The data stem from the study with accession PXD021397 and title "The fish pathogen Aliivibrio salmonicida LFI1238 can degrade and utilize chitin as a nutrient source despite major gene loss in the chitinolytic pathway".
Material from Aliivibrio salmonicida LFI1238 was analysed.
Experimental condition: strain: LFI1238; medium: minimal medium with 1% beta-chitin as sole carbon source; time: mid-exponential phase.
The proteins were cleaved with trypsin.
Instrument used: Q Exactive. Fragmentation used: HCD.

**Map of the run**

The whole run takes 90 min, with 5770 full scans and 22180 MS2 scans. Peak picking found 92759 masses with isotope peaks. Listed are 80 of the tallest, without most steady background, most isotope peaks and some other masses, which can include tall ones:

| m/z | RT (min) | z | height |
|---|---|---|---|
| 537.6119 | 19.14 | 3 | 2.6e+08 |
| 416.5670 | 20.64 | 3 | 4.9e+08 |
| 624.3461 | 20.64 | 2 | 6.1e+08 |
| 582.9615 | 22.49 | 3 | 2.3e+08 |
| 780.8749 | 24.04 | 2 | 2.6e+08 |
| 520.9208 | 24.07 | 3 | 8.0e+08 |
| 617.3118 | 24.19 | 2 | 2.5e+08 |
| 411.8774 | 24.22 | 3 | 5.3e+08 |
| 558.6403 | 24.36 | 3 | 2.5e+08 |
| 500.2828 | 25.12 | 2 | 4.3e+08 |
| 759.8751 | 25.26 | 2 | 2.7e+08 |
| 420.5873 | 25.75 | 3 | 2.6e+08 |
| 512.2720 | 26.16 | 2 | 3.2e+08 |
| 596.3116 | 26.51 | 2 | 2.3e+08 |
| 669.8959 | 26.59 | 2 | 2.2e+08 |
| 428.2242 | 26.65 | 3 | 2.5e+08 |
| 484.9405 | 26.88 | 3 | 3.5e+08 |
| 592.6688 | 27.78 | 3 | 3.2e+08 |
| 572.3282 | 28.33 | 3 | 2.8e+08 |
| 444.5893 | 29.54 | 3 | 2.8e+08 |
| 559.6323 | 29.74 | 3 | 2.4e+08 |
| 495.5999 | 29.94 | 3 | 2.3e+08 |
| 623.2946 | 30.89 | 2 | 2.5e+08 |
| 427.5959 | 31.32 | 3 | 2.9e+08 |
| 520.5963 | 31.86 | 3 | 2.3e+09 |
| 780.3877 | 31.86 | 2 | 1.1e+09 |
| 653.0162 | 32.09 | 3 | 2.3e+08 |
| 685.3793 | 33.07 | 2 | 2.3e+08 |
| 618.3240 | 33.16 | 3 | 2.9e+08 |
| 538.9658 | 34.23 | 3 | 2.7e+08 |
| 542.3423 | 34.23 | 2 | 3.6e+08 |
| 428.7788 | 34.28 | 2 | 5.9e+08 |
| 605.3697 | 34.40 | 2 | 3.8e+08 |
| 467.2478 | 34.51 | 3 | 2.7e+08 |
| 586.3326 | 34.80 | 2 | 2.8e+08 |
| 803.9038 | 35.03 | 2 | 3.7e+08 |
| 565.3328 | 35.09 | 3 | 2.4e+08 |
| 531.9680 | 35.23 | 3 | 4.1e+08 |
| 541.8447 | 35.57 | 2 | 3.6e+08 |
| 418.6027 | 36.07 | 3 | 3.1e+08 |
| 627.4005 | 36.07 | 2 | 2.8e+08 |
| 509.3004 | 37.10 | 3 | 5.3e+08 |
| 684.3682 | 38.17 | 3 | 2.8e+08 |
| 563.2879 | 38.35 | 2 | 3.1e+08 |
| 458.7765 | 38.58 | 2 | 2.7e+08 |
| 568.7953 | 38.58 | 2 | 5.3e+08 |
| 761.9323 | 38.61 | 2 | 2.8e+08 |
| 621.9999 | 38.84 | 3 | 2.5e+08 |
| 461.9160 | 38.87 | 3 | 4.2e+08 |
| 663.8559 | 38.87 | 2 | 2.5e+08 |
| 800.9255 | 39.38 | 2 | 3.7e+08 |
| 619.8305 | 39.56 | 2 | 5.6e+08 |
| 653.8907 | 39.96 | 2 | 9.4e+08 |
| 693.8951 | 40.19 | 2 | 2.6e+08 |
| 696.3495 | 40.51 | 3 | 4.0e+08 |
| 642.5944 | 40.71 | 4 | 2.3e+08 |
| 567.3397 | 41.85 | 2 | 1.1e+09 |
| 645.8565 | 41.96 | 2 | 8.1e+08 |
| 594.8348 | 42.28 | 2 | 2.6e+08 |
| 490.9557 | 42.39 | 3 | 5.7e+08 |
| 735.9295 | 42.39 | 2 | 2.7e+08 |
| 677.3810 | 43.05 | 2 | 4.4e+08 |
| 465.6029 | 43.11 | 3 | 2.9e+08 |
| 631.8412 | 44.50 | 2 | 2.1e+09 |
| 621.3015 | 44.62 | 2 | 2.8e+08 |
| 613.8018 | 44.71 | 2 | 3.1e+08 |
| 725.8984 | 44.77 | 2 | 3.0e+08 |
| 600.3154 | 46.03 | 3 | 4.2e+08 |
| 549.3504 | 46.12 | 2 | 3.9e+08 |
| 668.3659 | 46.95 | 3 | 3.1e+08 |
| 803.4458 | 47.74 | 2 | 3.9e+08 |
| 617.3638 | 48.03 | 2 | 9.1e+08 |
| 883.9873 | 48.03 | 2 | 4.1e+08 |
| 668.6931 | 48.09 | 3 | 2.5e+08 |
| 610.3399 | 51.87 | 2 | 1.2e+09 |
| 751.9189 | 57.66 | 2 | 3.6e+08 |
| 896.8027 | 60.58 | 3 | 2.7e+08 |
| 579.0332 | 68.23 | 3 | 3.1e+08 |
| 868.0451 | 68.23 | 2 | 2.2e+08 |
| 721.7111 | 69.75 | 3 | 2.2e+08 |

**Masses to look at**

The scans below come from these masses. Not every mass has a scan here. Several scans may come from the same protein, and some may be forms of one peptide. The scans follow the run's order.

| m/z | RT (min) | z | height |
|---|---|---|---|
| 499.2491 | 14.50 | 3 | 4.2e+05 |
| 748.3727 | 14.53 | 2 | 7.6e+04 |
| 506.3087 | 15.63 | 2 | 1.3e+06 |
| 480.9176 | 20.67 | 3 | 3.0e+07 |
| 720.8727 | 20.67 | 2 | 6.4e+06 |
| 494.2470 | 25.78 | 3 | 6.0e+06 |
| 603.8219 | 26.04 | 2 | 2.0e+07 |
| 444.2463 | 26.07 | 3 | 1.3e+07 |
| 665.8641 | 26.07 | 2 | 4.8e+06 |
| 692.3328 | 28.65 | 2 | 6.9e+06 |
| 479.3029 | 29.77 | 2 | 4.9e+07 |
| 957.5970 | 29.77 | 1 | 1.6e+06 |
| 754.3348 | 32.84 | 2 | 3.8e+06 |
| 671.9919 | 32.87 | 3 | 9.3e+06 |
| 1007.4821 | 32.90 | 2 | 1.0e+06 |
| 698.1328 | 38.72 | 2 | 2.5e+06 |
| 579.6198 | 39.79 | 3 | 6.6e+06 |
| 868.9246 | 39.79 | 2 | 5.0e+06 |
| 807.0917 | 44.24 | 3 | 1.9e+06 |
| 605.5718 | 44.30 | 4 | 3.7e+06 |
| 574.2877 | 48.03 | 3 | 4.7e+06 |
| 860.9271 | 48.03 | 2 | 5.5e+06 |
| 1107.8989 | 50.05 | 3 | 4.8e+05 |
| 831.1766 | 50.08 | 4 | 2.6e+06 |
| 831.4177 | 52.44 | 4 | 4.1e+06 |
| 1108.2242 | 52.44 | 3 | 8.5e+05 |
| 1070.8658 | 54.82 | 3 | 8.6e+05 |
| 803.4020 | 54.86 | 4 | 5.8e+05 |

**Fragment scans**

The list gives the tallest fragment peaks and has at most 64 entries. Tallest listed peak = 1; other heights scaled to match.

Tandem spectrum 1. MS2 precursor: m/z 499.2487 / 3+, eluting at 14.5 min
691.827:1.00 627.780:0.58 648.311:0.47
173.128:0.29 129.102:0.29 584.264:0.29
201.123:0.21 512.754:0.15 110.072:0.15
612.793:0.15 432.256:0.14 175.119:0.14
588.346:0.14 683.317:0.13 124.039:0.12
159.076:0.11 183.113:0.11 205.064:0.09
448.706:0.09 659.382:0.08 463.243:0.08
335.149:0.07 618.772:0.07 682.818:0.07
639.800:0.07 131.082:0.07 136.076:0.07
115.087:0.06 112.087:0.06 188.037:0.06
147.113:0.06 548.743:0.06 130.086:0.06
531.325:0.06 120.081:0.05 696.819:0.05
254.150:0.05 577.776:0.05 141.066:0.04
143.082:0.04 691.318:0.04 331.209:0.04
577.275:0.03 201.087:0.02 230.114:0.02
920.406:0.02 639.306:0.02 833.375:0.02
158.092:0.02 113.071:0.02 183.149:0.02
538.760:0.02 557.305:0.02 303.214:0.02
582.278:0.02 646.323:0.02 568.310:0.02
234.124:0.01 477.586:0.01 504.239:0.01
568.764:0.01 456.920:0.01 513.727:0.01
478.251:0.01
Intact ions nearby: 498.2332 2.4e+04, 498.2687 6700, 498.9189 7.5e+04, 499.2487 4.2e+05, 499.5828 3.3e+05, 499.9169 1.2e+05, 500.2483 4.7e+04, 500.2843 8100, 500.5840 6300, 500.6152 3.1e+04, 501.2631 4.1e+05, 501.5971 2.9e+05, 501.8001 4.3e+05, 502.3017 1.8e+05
Peptide call: ISAAEFREEC(cam)RK
Confidence in the match: firm, 99%
Alternative assignments: -
Matched peaks:
imm. R-NH3: 112.087
int. AA-CO: 115.087
imm. F: 120.081
y1-H2O: 129.102
y1-NH3: 130.086
int. SA-CO: 131.082
int. SA-H2O: 141.066
int. AA: 143.082
y1: 147.113
int. SA: 159.076
a2: 173.128
b2-H2O: 183.113
int. AE: 201.087
b2: 201.123
int. SAA: 230.114
b3-H2O: 254.150
y2: 303.214
y3: 463.243
y7-NH3++: 504.239
y7++: 512.754
y8-NH3++: 568.764
y8++: 577.275
y8++ iso1: 577.776
y9++: 612.793
y10-H2O++: 639.306
y10-NH3++: 639.800
y10++: 648.311
y11-H2O++: 682.818
y11-NH3++: 683.317
y11++: 691.827
Likely also present: GM(ox)IKDQM(ox)AGVTGVR, 3+, precursor 498.92. Ions: y1 175.119, b2 205.064, y3 331.209, y4 432.256, y5 531.325, y6 588.346, y7 659.382

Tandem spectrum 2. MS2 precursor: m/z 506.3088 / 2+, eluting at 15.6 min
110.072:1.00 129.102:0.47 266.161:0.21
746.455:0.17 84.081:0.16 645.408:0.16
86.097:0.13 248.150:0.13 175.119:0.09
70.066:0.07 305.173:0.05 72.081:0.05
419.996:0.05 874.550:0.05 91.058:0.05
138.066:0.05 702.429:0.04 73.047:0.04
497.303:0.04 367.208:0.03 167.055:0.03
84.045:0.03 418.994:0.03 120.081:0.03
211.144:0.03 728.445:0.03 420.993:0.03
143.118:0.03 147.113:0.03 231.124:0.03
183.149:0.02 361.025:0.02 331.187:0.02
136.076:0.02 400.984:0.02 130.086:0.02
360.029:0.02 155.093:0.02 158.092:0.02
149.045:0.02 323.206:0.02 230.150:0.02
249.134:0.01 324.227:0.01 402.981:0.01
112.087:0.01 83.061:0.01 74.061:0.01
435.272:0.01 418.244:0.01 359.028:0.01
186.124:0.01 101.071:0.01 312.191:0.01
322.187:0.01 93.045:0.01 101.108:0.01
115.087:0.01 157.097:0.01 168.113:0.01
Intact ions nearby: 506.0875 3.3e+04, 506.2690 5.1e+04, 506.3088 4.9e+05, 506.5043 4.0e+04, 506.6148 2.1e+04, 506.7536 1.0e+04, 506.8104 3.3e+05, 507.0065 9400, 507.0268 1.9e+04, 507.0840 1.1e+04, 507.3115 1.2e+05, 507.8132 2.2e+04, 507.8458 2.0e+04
Peptide call: HKTPIIFR
Confidence in the match: firm, 99%
Alternative assignments: -
Matched peaks:
imm. P: 70.066
imm. T: 74.061
imm. K-NH3: 84.081
imm. L/I: 86.097
imm. K: 101.108
imm. H: 110.072
imm. R-NH3: 112.087
imm. F: 120.081
y1-NH3: 158.092
y1: 175.119
int. PI-CO: 183.149
int. PI: 211.144
int. KT: 230.150
b2-H2O: 248.150
b2-NH3: 249.134
b2: 266.161
int. TPI: 312.191
y2: 322.187
y5++: 323.206
int. PII: 324.227
b3: 367.208
y3-NH3: 418.244
y3: 435.272
precursor-H2O++: 497.303
y5: 645.408
y6-H2O: 728.445
y6: 746.455
y7: 874.550

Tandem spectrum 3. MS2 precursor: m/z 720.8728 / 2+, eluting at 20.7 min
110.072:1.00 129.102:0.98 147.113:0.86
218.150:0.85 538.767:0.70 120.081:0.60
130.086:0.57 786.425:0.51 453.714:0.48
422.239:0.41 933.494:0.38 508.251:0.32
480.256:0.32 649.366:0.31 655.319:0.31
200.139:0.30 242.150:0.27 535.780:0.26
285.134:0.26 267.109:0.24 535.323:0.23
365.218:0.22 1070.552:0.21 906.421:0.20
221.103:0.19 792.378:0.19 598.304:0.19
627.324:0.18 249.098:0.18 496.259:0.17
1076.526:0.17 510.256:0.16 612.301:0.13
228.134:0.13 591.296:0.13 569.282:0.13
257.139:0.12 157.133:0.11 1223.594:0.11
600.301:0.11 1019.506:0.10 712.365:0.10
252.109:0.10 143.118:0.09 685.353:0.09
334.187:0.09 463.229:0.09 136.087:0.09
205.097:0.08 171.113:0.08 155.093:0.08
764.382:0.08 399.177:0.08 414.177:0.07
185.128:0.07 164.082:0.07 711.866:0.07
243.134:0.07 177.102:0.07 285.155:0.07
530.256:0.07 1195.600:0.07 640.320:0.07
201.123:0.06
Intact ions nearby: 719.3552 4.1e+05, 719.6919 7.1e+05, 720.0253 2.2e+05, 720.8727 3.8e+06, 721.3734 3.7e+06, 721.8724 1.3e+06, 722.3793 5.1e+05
Peptide call: AGIEHFHNLGFAK
Confidence in the match: firm, 99%
Alternative assignments: -
Matched peaks:
imm. H: 110.072
imm. F: 120.081
y1-H2O: 129.102
y1-NH3: 130.086
int. GI-CO: 143.118
y1: 147.113
int. GI: 171.113
int. GF-CO: 177.102
y2-H2O: 200.139
y2-NH3: 201.123
int. GF: 205.097
y2: 218.150
int. NL: 228.134
b3: 242.150
int. IE: 243.134
int. EH-H2O: 249.098
int. HN: 252.109
int. HF-CO: 257.139
int. EH: 267.109
int. HF: 285.134
int. NLG: 285.155
y3: 365.218
int. FHN: 399.177
int. EHF: 414.177
y4: 422.239
b8++: 453.714
a5: 480.256
b5: 508.251
b9++: 510.256
b10-NH3++: 530.256
y5: 535.323
y9++: 535.780
b10++: 538.767
y10-H2O++: 591.296
y10++: 600.301
b11++: 612.301
a6: 627.324
y6: 649.366
b6: 655.319
y12++: 685.353
precursor-H2O++: 711.866
precursor-NH3++: 712.365
a7: 764.382
y7: 786.425
b7: 792.378
b8: 906.421
y8: 933.494
b9: 1019.506
y9: 1070.552
b10: 1076.526
a11: 1195.600
b11: 1223.594

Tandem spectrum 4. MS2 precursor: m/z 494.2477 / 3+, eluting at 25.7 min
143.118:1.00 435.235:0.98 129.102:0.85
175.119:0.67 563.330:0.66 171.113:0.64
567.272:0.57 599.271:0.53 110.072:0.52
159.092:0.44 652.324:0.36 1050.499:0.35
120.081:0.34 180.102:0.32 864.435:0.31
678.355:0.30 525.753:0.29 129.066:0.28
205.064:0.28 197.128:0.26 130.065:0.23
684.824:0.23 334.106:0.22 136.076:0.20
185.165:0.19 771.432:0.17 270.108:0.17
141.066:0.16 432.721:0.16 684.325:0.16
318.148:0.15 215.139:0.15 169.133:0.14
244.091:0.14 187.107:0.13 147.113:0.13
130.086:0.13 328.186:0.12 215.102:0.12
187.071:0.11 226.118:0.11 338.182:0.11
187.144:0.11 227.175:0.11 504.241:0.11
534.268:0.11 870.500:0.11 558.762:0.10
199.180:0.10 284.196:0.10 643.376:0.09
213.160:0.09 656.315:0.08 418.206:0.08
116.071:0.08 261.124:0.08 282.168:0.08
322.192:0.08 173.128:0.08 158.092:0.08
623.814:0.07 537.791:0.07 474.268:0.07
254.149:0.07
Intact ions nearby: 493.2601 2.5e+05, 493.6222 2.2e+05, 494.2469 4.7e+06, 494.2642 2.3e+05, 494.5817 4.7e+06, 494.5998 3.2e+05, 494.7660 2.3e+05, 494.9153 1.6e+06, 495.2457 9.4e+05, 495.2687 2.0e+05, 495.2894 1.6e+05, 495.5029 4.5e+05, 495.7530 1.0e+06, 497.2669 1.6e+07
Peptide call: LGIM(ox)GEWDKPYR
Confidence in the match: firm, 99%
Alternative assignments: -
Matched peaks:
imm. Y: 136.076
a2: 143.118
y1-NH3: 158.092
imm. W: 159.092
b2: 171.113
y1: 175.119
int. GE: 187.071
int. M(ox)G: 205.064
int. IM(ox): 261.124
y4++: 282.168
b3: 284.196
int. GIM(ox): 318.148
int. M(ox)GE: 334.106
y2: 338.182
y3-NH3: 418.206
y6++: 432.721
y3: 435.235
int. DKPY: 504.241
y8++: 525.753
y4: 563.330
y9-CH4SO++: 567.272
y9++: 599.271
y11-CH4SO++: 652.324
y5: 678.355
y11++: 684.325
y11++ iso1: 684.824
y6: 864.435
y8: 1050.499

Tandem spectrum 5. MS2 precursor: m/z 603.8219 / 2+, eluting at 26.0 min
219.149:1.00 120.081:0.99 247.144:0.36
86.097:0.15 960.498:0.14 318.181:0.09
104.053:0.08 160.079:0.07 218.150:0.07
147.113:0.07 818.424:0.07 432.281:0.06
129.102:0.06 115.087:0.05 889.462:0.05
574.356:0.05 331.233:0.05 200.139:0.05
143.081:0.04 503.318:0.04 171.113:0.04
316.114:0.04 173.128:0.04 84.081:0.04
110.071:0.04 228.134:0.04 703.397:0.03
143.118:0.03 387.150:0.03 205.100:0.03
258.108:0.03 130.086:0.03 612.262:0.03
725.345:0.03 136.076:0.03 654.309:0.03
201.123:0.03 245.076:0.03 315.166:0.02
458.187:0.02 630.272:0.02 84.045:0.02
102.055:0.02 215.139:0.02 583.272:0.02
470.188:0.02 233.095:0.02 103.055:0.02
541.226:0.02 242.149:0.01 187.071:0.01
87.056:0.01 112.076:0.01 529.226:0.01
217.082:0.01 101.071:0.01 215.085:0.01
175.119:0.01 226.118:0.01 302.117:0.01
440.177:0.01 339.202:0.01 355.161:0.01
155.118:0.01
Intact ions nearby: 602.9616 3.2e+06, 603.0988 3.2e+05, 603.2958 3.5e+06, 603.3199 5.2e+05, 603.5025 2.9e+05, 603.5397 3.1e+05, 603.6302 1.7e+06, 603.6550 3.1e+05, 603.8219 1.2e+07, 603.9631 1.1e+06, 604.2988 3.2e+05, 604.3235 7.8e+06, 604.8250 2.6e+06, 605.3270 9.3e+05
Peptide call: FVAADEAATLAK
Confidence in the match: firm, 99%
Alternative assignments: -
Matched peaks:
imm. E-H2O: 84.045
imm. K-NH3: 84.081
imm. L/I: 86.097
imm. E: 102.055
int. AA-CO: 115.087
imm. F: 120.081
y1-H2O: 129.102
y1-NH3: 130.086
int. AA: 143.081
int. VA-CO: 143.118
y1: 147.113
int. VA: 171.113
int. AD: 187.071
y2-H2O: 200.139
y2-NH3: 201.123
int. TL: 215.139
int. DE-CO: 217.082
y2: 218.150
a2: 219.149
int. VAA: 242.149
int. DE: 245.076
b2: 247.144
int. AAD: 258.108
int. ADE: 316.114
b3: 318.181
y3: 331.233
int. AADE: 387.150
y4: 432.281
y5: 503.318
y6: 574.356
y7: 703.397
y8: 818.424
y9: 889.462
y10: 960.498

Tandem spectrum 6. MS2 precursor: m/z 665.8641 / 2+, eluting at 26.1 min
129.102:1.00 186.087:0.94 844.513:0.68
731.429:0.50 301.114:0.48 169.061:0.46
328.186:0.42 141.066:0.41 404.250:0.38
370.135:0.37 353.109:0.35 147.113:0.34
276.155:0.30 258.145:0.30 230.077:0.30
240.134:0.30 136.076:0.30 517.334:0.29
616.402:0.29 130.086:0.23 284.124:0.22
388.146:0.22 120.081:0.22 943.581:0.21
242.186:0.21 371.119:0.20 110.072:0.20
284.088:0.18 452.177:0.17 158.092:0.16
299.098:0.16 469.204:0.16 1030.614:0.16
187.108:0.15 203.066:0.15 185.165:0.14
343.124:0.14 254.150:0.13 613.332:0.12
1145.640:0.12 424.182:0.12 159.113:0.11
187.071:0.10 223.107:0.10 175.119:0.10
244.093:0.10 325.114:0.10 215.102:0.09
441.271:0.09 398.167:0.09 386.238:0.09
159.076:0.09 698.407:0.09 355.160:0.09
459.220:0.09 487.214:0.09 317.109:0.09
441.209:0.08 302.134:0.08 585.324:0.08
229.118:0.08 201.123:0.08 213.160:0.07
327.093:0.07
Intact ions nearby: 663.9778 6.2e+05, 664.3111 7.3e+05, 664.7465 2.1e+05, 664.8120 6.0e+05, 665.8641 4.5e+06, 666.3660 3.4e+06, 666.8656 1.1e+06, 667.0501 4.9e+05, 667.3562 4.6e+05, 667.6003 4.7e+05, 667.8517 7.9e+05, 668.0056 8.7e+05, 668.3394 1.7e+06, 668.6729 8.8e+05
Peptide call: ANDSVIDVLKEK
Confidence in the match: firm, 99%
Alternative assignments: -
Matched peaks:
y1-H2O: 129.102
y1-NH3: 130.086
y1: 147.113
a2: 158.092
int. SV-CO: 159.113
b2-NH3: 169.061
int. VI-CO: 185.165
b2: 186.087
int. SV: 187.108
int. ID-CO: 201.123
int. DS: 203.066
int. VI: 213.160
int. DV: 215.102
int. ID: 229.118
int. ND: 230.077
int. LK: 242.186
y2-H2O: 258.145
y2: 276.155
b3-NH3: 284.088
int. DSV-H2O: 284.124
int. NDS-H2O: 299.098
b3: 301.114
int. DSV: 302.134
int. NDS: 317.109
int. VID: 328.186
b4-H2O: 370.135
b4-NH3: 371.119
y3-H2O: 386.238
b4: 388.146
y3: 404.250
int. IDVL: 441.271
a5: 459.220
b5-H2O: 469.204
b5: 487.214
y4: 517.334
y5: 616.402
y6: 731.429
y7: 844.513
y8: 943.581
y9: 1030.614
y10: 1145.640

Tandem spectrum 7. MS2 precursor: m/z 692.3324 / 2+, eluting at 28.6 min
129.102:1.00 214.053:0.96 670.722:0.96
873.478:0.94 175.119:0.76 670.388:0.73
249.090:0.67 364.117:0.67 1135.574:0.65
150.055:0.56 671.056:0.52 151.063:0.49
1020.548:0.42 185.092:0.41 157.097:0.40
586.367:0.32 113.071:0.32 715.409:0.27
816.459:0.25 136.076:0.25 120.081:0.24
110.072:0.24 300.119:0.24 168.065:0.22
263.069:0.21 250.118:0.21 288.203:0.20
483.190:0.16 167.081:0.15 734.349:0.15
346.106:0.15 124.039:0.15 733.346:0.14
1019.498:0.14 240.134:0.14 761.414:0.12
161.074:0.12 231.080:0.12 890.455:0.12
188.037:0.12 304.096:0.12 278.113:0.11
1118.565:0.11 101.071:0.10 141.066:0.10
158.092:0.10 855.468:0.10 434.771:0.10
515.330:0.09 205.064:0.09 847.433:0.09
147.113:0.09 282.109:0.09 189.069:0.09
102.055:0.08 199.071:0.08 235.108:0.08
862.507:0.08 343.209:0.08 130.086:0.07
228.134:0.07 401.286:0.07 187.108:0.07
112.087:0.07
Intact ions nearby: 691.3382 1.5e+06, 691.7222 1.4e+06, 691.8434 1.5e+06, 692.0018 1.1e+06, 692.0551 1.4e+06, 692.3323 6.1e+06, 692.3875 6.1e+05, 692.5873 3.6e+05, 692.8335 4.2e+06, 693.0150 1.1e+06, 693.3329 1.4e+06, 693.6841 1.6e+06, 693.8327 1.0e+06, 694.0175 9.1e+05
Peptide call: TM(ox)DFGTEANIIR
Confidence in the match: firm, 99%
Alternative assignments: -
Matched peaks:
imm. E: 102.055
imm. R-NH3: 112.087
imm. F: 120.081
y1-NH3: 158.092
y1: 175.119
b2-CH4SO: 185.092
b2-H2O: 231.080
b2: 249.090
y2: 288.203
b3-CH4SO: 300.119
b3-H2O: 346.106
b3: 364.117
y3: 401.286
y4: 515.330
y5: 586.367
y6: 715.409
y7: 816.459
y8-H2O: 855.468
y8: 873.478
y9: 1020.548
y10: 1135.574

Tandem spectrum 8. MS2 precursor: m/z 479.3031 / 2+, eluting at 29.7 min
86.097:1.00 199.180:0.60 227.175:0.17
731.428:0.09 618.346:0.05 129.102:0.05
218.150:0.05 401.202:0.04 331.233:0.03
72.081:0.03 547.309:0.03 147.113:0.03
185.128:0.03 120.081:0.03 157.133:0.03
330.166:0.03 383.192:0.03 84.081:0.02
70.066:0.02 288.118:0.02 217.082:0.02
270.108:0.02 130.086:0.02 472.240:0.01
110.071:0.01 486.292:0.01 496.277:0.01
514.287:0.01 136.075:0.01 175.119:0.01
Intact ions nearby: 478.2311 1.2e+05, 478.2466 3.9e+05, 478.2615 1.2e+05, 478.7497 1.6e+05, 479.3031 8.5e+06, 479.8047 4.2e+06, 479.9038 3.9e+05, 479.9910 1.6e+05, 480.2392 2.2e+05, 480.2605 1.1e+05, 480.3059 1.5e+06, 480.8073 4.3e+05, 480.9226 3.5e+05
Peptide call: LILASELAK
Confidence in the match: firm, 99%
Alternative assignments: -
Matched peaks:
imm. K-NH3: 84.081
imm. L/I: 86.097
y1-H2O: 129.102
y1-NH3: 130.086
y1: 147.113
int. LA-CO: 157.133
int. LA: 185.128
a2: 199.180
int. SE: 217.082
y2: 218.150
b2: 227.175
int. ASE-H2O: 270.108
int. ASE: 288.118
int. SEL: 330.166
y3: 331.233
int. LASE: 401.202
y5: 547.309
y6: 618.346
y7: 731.428

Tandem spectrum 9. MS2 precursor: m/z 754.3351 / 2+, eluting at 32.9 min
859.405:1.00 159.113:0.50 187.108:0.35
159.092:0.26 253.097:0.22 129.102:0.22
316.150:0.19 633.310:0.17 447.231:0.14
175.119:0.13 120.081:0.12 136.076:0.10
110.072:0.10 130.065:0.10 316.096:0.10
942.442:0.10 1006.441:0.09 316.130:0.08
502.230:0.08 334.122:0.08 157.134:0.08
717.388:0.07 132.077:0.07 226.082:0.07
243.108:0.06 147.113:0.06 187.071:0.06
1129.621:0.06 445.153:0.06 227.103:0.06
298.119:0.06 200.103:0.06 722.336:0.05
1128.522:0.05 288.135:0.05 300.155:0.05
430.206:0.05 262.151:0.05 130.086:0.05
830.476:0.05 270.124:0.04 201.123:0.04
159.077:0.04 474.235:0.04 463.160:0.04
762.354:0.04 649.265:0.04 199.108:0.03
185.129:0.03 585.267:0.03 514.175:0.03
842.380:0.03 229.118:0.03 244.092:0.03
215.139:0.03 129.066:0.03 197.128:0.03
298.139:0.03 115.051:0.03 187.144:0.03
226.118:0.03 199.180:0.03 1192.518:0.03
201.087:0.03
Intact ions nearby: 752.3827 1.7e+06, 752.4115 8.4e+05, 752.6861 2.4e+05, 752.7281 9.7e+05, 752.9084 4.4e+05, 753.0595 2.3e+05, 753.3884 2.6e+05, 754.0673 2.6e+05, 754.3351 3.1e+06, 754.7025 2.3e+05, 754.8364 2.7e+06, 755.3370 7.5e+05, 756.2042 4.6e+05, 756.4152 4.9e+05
Peptide call: SVEWM(ox)PEWGQSR
Confidence in the match: firm, 99%
Alternative assignments: -
Matched peaks:
imm. W: 159.092
a2: 159.113
y1: 175.119
b2: 187.108
int. PE-CO: 199.108
int. VE-CO: 201.123
int. PE: 227.103
int. VE: 229.118
y2: 262.151
int. EW-CO: 288.135
int. EW-H2O: 298.119
b3-H2O: 298.139
int. EW: 316.130
b3: 316.150
int. WM(ox): 334.122
y7++: 430.206
y4: 447.231
a4: 474.235
b4: 502.230
b5-CH4SO: 585.267
y5: 633.310
b5: 649.265
precursor-CH4SO++: 722.336
y6: 762.354
y7-NH3: 842.380
y7: 859.405
y8-CH4SO: 942.442
y8: 1006.441
y9-CH4SO: 1128.522
y9: 1192.518

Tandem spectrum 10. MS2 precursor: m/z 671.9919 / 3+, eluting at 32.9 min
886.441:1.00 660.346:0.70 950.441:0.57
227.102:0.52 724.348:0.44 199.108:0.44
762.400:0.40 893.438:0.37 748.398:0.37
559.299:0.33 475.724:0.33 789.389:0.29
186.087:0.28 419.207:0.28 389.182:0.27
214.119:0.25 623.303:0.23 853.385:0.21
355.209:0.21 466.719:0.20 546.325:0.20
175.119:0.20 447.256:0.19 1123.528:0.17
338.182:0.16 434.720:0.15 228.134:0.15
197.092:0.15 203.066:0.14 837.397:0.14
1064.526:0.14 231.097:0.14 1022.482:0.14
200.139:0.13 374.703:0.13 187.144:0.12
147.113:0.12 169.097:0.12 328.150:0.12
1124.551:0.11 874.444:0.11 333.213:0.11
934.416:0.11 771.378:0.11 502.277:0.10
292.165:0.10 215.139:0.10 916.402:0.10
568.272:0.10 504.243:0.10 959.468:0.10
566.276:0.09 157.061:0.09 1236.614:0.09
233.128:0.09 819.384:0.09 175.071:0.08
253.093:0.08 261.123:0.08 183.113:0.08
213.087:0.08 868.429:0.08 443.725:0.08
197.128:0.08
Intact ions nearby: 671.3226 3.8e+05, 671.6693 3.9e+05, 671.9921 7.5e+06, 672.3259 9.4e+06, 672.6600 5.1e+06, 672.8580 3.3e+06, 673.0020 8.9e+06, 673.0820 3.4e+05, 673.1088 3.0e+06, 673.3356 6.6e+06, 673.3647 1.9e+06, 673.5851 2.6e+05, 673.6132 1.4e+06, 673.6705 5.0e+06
Peptide call: SDYKETLNLPETGFPM(ox)R
Confidence in the match: firm, 99%
Alternative assignments: -
Matched peaks:
a2: 175.071
y1: 175.119
b2: 203.066
int. PET: 328.150
y3-CH4SO: 355.209
y3: 419.207
y8-CH4SO++: 443.725
y8-H2O++: 466.719
y8++: 475.724
y4-CH4SO: 502.277
y5-CH4SO: 559.299
y4: 566.276
y5: 623.303
y6-CH4SO: 660.346
y6: 724.348
y7-CH4SO: 789.389
b7-H2O: 819.384
b7: 837.397
y7: 853.385
y8-CH4SO: 886.441
b8-NH3: 934.416
y8: 950.441
b9: 1064.526

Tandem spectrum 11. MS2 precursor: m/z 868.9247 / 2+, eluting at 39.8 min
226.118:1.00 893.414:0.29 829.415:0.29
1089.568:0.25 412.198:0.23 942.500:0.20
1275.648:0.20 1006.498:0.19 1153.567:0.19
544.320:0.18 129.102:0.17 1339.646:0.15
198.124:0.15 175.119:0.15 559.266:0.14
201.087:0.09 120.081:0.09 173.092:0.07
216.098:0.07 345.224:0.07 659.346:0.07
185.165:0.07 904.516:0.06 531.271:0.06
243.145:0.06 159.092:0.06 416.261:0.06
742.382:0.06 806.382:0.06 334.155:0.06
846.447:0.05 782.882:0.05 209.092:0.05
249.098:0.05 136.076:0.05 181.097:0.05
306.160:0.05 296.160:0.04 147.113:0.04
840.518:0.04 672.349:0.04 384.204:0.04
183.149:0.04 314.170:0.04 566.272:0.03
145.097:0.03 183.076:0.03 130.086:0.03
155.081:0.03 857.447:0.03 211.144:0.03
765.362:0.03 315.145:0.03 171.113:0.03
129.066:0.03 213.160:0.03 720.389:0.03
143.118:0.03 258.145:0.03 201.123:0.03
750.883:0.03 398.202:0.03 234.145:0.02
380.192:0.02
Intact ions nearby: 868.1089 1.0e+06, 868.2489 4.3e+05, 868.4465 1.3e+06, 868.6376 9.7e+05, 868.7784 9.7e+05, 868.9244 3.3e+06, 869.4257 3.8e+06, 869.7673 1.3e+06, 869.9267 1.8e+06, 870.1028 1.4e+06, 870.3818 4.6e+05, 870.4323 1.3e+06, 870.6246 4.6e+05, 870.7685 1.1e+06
Peptide call: ATPQWFISM(ox)DQAGLR
Confidence in the match: firm, 99%
Alternative assignments: -
Matched peaks:
imm. F: 120.081
a2: 145.097
b2-H2O: 155.081
imm. W: 159.092
b2: 173.092
y1: 175.119
y3: 345.224
b4-H2O: 380.192
b4: 398.202
int. PQW: 412.198
y4: 416.261
y5: 544.320
int. PQWF: 559.266
b5-H2O: 566.272
y6: 659.346
int. PQWFI: 672.349
y7-CH4SO: 742.382
y13-CH4SO++: 750.883
y13++: 782.882
y7: 806.382
y8-CH4SO: 829.415
y8: 893.414
y9-CH4SO: 942.500
y9: 1006.498
y10-CH4SO: 1089.568
y10: 1153.567
y11-CH4SO: 1275.648
y11: 1339.646

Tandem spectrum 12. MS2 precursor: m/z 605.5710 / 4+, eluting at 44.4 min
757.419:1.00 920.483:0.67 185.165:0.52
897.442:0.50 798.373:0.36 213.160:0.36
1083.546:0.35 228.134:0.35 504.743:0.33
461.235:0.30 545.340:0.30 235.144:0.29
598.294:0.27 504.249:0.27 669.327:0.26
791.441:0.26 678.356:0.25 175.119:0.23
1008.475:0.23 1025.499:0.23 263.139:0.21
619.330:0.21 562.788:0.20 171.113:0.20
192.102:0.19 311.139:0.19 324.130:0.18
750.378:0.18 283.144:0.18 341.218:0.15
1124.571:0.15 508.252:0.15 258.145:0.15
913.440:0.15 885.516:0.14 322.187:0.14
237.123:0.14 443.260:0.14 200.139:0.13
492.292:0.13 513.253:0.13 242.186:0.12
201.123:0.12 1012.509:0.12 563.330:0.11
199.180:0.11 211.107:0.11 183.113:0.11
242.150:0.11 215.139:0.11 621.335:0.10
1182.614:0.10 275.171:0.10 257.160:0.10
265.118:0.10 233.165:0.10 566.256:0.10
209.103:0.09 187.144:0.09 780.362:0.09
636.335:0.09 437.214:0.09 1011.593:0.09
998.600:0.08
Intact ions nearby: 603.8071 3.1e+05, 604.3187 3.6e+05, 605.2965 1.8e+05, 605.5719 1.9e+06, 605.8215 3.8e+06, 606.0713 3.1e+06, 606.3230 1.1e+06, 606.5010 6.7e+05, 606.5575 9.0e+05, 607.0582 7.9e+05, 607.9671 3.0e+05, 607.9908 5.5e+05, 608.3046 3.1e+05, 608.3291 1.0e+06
Peptide call: AVALHADLEYVLVQVEAHGEQK
Confidence in the match: firm, 99%
Alternative assignments: -
Matched peaks:
b2: 171.113
int. VL-CO: 185.165
int. VQ-CO: 200.139
int. HA: 209.103
int. VL: 213.160
int. VQ: 228.134
int. YV-CO: 235.144
b3: 242.150
y2-H2O: 257.160
y2-NH3: 258.145
int. YV: 263.139
y2: 275.171
int. ALH: 322.187
int. HAD: 324.130
int. LVQ: 341.218
int. LHAD: 437.214
y4: 461.235
b5: 492.292
y9-H2O++: 504.249
y9-NH3++: 504.743
y9++: 513.253
y10++: 562.788
b6: 563.330
y5: 598.294
y11++: 619.330
y6: 669.327
b7: 678.356
y7-H2O: 780.362
b8: 791.441
y7: 798.373
y8: 897.442
b9: 920.483
y9-NH3: 1008.475
y9: 1025.499
b10: 1083.546
y10: 1124.571
b11: 1182.614
Likely also present: YTIDHSSYFYFLKPDGSLIR, 4+, precursor 606.31. Ions: y1 175.119, b2 265.118, y5 545.340, y7 757.419, y8 885.516, y9 998.600

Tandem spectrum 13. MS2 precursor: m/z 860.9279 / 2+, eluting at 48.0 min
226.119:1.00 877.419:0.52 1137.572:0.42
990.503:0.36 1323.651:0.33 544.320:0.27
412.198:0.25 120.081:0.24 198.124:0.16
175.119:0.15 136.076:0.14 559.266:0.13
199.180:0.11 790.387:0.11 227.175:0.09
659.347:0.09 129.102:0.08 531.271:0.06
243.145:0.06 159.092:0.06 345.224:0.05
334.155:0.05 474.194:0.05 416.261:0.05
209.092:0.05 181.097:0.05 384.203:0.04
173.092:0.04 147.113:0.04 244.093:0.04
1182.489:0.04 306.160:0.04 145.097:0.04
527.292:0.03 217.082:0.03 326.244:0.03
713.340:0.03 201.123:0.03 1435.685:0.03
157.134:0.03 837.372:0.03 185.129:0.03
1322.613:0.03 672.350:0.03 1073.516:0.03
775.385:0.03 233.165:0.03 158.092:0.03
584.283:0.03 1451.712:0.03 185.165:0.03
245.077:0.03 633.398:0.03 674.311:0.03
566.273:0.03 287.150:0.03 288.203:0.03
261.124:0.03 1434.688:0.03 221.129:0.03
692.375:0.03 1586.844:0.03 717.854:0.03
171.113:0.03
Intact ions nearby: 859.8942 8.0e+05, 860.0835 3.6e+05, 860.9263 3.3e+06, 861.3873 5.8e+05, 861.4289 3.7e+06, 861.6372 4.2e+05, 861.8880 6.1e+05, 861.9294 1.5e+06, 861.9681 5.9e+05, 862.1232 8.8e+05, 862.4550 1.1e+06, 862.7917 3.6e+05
Relative to scan 11, the neutral mass is about 15.99 Da lighter. Recurring here: scan 11's b2, y1, y3, y4, y5 and y6. Moved by the same mass: that scan's y7 to 790.387, y8 to 877.419, y9 to 990.503, y10 to 1137.572, y11 to 1323.651.
Peptide call: ATPQWFISMDQAGLR
Confidence in the match: firm, 99%
Alternative assignments: -
Matched peaks:
imm. F: 120.081
a2: 145.097
y1-NH3: 158.092
imm. W: 159.092
int. GL: 171.113
b2: 173.092
y1: 175.119
int. PQ-CO: 198.124
int. IS: 201.123
int. PQ: 226.119
int. DQ: 244.093
y2: 288.203
int. WF-CO: 306.160
int. WF: 334.155
y3: 345.224
int. PQW: 412.198
y4: 416.261
y5-NH3: 527.292
y5: 544.320
int. PQWF: 559.266
b5-H2O: 566.273
b5: 584.283
y6: 659.347
int. PQWFI: 672.350
b6-H2O: 713.340
y7: 790.387
y8: 877.419
y9: 990.503
y10: 1137.572
y11: 1323.651
y12-NH3: 1434.688
y12-NH3 iso1: 1435.685
y12: 1451.712

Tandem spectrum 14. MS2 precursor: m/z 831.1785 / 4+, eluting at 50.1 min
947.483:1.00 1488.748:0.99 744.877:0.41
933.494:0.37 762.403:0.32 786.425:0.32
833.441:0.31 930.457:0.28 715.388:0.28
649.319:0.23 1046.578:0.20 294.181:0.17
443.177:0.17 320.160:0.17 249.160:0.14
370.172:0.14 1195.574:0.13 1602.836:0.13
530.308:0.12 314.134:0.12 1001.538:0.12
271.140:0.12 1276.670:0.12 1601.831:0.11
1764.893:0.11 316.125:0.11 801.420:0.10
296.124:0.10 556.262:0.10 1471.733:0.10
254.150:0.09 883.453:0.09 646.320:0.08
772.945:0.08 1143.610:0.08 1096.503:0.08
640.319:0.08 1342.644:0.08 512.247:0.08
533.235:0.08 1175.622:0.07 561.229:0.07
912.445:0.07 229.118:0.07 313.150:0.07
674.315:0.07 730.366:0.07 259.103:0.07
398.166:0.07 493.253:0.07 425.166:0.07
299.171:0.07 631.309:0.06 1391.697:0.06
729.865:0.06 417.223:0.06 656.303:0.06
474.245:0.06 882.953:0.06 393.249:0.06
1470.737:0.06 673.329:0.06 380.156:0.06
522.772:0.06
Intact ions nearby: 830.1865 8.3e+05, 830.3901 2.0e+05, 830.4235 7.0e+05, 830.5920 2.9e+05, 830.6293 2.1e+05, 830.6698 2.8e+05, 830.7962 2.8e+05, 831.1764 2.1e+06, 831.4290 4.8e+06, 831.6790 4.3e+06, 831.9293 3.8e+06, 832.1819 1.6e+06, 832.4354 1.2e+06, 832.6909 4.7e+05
Peptide call: KYDLEIANPVGSNGVYLPDTELFAGQHVFK
Confidence in the match: firm, 99%
Alternative assignments: -
Matched peaks:
int. DL: 229.118
int. PVG: 254.150
int. GSN: 259.103
int. NGV: 271.140
y2: 294.181
int. PDT-H2O: 296.124
int. IAN: 299.171
int. PDT: 314.134
int. GSNG: 316.125
int. GVY: 320.160
y3: 393.249
b7++: 417.223
int. PDTE: 443.177
b8++: 474.245
int. PVGSNG: 512.247
b9++: 522.772
y4: 530.308
int. PDTEL: 556.262
b5-H2O: 631.309
b5: 649.319
y6: 715.388
b14++: 729.865
b14++ iso1: 730.366
y13++: 744.877
b6: 762.403
y7: 786.425
y14++: 801.420
b7: 833.441
y15++: 882.953
y15++ iso1: 883.453
b8-NH3: 930.457
y8: 933.494
b8: 947.483
y9: 1046.578
b10: 1143.610
y10: 1175.622
y11: 1276.670
y12: 1391.697
y13-H2O: 1470.737
y13-NH3: 1471.733
y13: 1488.748
y14: 1601.831
y14 iso1: 1602.836
y15: 1764.893

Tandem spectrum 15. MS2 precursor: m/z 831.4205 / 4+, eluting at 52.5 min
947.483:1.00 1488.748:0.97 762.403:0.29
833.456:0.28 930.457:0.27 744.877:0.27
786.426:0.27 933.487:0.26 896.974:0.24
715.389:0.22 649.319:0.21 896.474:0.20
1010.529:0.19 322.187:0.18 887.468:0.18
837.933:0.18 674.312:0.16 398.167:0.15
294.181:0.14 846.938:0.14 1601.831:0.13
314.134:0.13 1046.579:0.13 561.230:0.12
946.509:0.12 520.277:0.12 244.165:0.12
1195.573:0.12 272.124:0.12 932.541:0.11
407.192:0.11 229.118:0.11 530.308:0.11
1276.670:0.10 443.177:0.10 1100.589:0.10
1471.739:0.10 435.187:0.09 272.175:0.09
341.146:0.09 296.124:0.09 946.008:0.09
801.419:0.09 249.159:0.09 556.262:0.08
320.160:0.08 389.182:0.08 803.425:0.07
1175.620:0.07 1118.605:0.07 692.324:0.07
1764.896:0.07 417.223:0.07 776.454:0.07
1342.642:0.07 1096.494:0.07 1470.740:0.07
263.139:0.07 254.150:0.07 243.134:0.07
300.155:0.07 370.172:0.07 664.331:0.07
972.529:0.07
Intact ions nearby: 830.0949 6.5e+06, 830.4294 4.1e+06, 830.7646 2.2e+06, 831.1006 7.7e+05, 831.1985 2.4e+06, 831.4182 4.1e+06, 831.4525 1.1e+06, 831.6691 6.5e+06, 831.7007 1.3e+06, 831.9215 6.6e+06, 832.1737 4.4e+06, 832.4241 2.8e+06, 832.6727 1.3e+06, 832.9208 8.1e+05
Relative to scan 14, this peptide measures about 0.97 Da heavier. Shared peaks include that scan's y9, y10, y11, y13, y13++, y14, y14++ and y15.
Peptide call: KYDLEIANPVGSN(deam)GVYLPDTELFAGQHVFK
Confidence in the match: good, 90%
Alternative assignments: -
Matched peaks:
int. DL: 229.118
int. LE: 243.134
int. PVG: 254.150
int. VY: 263.139
int. N(deam)GV: 272.124
y2: 294.181
int. PDT-H2O: 296.124
int. PDT: 314.134
int. GVY: 320.160
b3-H2O: 389.182
b3: 407.192
b7++: 417.223
int. N(deam)GVY: 435.187
int. PDTE: 443.177
b4: 520.277
y4: 530.308
int. PDTEL: 556.262
b5: 649.319
y6: 715.389
y13++: 744.877
b6: 762.403
y7: 786.426
y14++: 801.419
b8-NH3: 930.457
y8: 933.487
b8: 947.483
y9: 1046.579
y10: 1175.620
y11: 1276.670
y13-H2O: 1470.740
y13-H2O iso1: 1471.739
y13: 1488.748
y14: 1601.831
y15: 1764.896

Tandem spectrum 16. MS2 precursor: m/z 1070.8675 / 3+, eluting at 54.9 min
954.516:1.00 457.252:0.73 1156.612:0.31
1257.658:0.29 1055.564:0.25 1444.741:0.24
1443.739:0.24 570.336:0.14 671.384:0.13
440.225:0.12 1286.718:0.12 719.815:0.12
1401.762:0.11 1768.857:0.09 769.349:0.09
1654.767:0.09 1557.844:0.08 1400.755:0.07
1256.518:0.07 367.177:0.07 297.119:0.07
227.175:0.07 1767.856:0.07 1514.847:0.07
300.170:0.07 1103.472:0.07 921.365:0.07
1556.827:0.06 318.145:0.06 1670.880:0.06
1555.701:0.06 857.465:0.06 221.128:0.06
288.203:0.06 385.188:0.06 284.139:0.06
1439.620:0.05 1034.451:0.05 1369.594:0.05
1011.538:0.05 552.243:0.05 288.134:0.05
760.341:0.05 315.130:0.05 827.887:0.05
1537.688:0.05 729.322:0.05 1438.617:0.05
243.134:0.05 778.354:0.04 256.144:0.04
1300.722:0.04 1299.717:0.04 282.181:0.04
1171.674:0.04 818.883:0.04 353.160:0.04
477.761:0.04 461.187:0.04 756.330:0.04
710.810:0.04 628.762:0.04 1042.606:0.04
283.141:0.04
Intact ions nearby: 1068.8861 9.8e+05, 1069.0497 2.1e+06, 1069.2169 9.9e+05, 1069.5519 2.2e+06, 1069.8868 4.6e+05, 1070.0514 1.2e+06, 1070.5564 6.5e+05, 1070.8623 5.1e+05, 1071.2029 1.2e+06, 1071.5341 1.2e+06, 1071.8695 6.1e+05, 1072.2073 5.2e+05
Peptide call: FSTPEGHQGEGELSVVIWTTTPWTLPANR
Confidence in the match: firm, 99%
Alternative assignments: -
Matched peaks:
int. EL: 243.134
int. PW-CO: 256.144
int. LPA: 282.181
int. PAN: 283.141
int. PW: 284.139
int. WT: 288.134
int. QGE-H2O: 297.119
int. IW: 300.170
int. QGE: 315.130
b3-H2O: 318.145
int. TPW-H2O: 367.177
int. TPW: 385.188
y4-NH3: 440.225
y4: 457.252
y8++: 477.761
y5: 570.336
b12++: 628.762
y6: 671.384
b14-H2O++: 719.815
b7: 756.330
b15-H2O++: 769.349
b15++: 778.354
b16-H2O++: 818.883
b16++: 827.887
y7: 857.465
y8: 954.516
y9: 1055.564
y10: 1156.612
b12: 1256.518
y11: 1257.658
b13: 1369.594
b14-H2O: 1438.617
b14-NH3: 1439.620
y12: 1443.739
y12 iso1: 1444.741
b15-H2O: 1537.688
b15: 1555.701
y13: 1556.827
b16: 1654.767
b17: 1767.856
b17 iso1: 1768.857

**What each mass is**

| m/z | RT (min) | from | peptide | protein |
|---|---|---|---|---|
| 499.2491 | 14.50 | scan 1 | ISAAEFREEC(cam)RK | ileS |
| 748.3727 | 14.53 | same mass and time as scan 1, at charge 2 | ISAAEFREEC(cam)RK | ileS |
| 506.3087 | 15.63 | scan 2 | HKTPIIFR | ileS |
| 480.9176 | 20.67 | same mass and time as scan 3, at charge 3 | AGIEHFHNLGFAK | ileS |
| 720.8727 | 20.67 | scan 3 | AGIEHFHNLGFAK | ileS |
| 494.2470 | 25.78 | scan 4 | LGIM(ox)GEWDKPYR | ileS |
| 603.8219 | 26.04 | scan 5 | FVAADEAATLAK | ileS |
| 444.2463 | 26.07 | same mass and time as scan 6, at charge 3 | ANDSVIDVLKEK | ileS |
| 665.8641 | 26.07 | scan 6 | ANDSVIDVLKEK | ileS |
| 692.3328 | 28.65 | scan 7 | TM(ox)DFGTEANIIR | ileS |
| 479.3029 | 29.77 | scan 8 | LILASELAK | ileS |
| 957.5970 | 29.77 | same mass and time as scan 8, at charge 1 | LILASELAK | ileS |
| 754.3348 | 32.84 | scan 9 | SVEWM(ox)PEWGQSR | ileS |
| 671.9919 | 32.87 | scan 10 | SDYKETLNLPETGFPM(ox)R | ileS |
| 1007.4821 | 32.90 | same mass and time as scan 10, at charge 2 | SDYKETLNLPETGFPM(ox)R | ileS |
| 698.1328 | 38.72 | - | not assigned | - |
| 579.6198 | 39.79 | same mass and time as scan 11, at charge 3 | ATPQWFISM(ox)DQAGLR | ileS |
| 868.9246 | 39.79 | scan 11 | ATPQWFISM(ox)DQAGLR | ileS |
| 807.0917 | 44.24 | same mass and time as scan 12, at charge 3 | AVALHADLEYVLVQVEAHGEQK | ileS |
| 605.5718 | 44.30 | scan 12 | AVALHADLEYVLVQVEAHGEQK | ileS |
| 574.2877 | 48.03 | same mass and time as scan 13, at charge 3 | ATPQWFISMDQAGLR | ileS |
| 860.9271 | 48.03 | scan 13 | ATPQWFISMDQAGLR | ileS |
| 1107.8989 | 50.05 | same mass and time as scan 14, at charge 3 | KYDLEIANPVGSNGVYLPDTELFAGQHVFK | ileS |
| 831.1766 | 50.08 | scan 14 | KYDLEIANPVGSNGVYLPDTELFAGQHVFK | ileS |
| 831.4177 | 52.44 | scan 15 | KYDLEIANPVGSN(deam)GVYLPDTELFAGQHVFK | ileS |
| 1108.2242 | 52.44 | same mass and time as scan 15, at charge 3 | KYDLEIANPVGSN(deam)GVYLPDTELFAGQHVFK | ileS |
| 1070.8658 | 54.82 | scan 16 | FSTPEGHQGEGELSVVIWTTTPWTLPANR | ileS |
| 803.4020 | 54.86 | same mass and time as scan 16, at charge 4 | FSTPEGHQGEGELSVVIWTTTPWTLPANR | ileS |

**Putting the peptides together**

- Scans 1, 2, 3, 4, 5, 6, 7, 8, 9, 10, 11, 12, 13, 14, 15 and 16: 14 peptides of Isoleucine--tRNA ligase (ileS, B6EMY6). These scans cover residues 2-18, 117-128, 144-167, 214-276, 280-288, 294-306, 357-398, 417-439 and 448-459 of its 952 residues.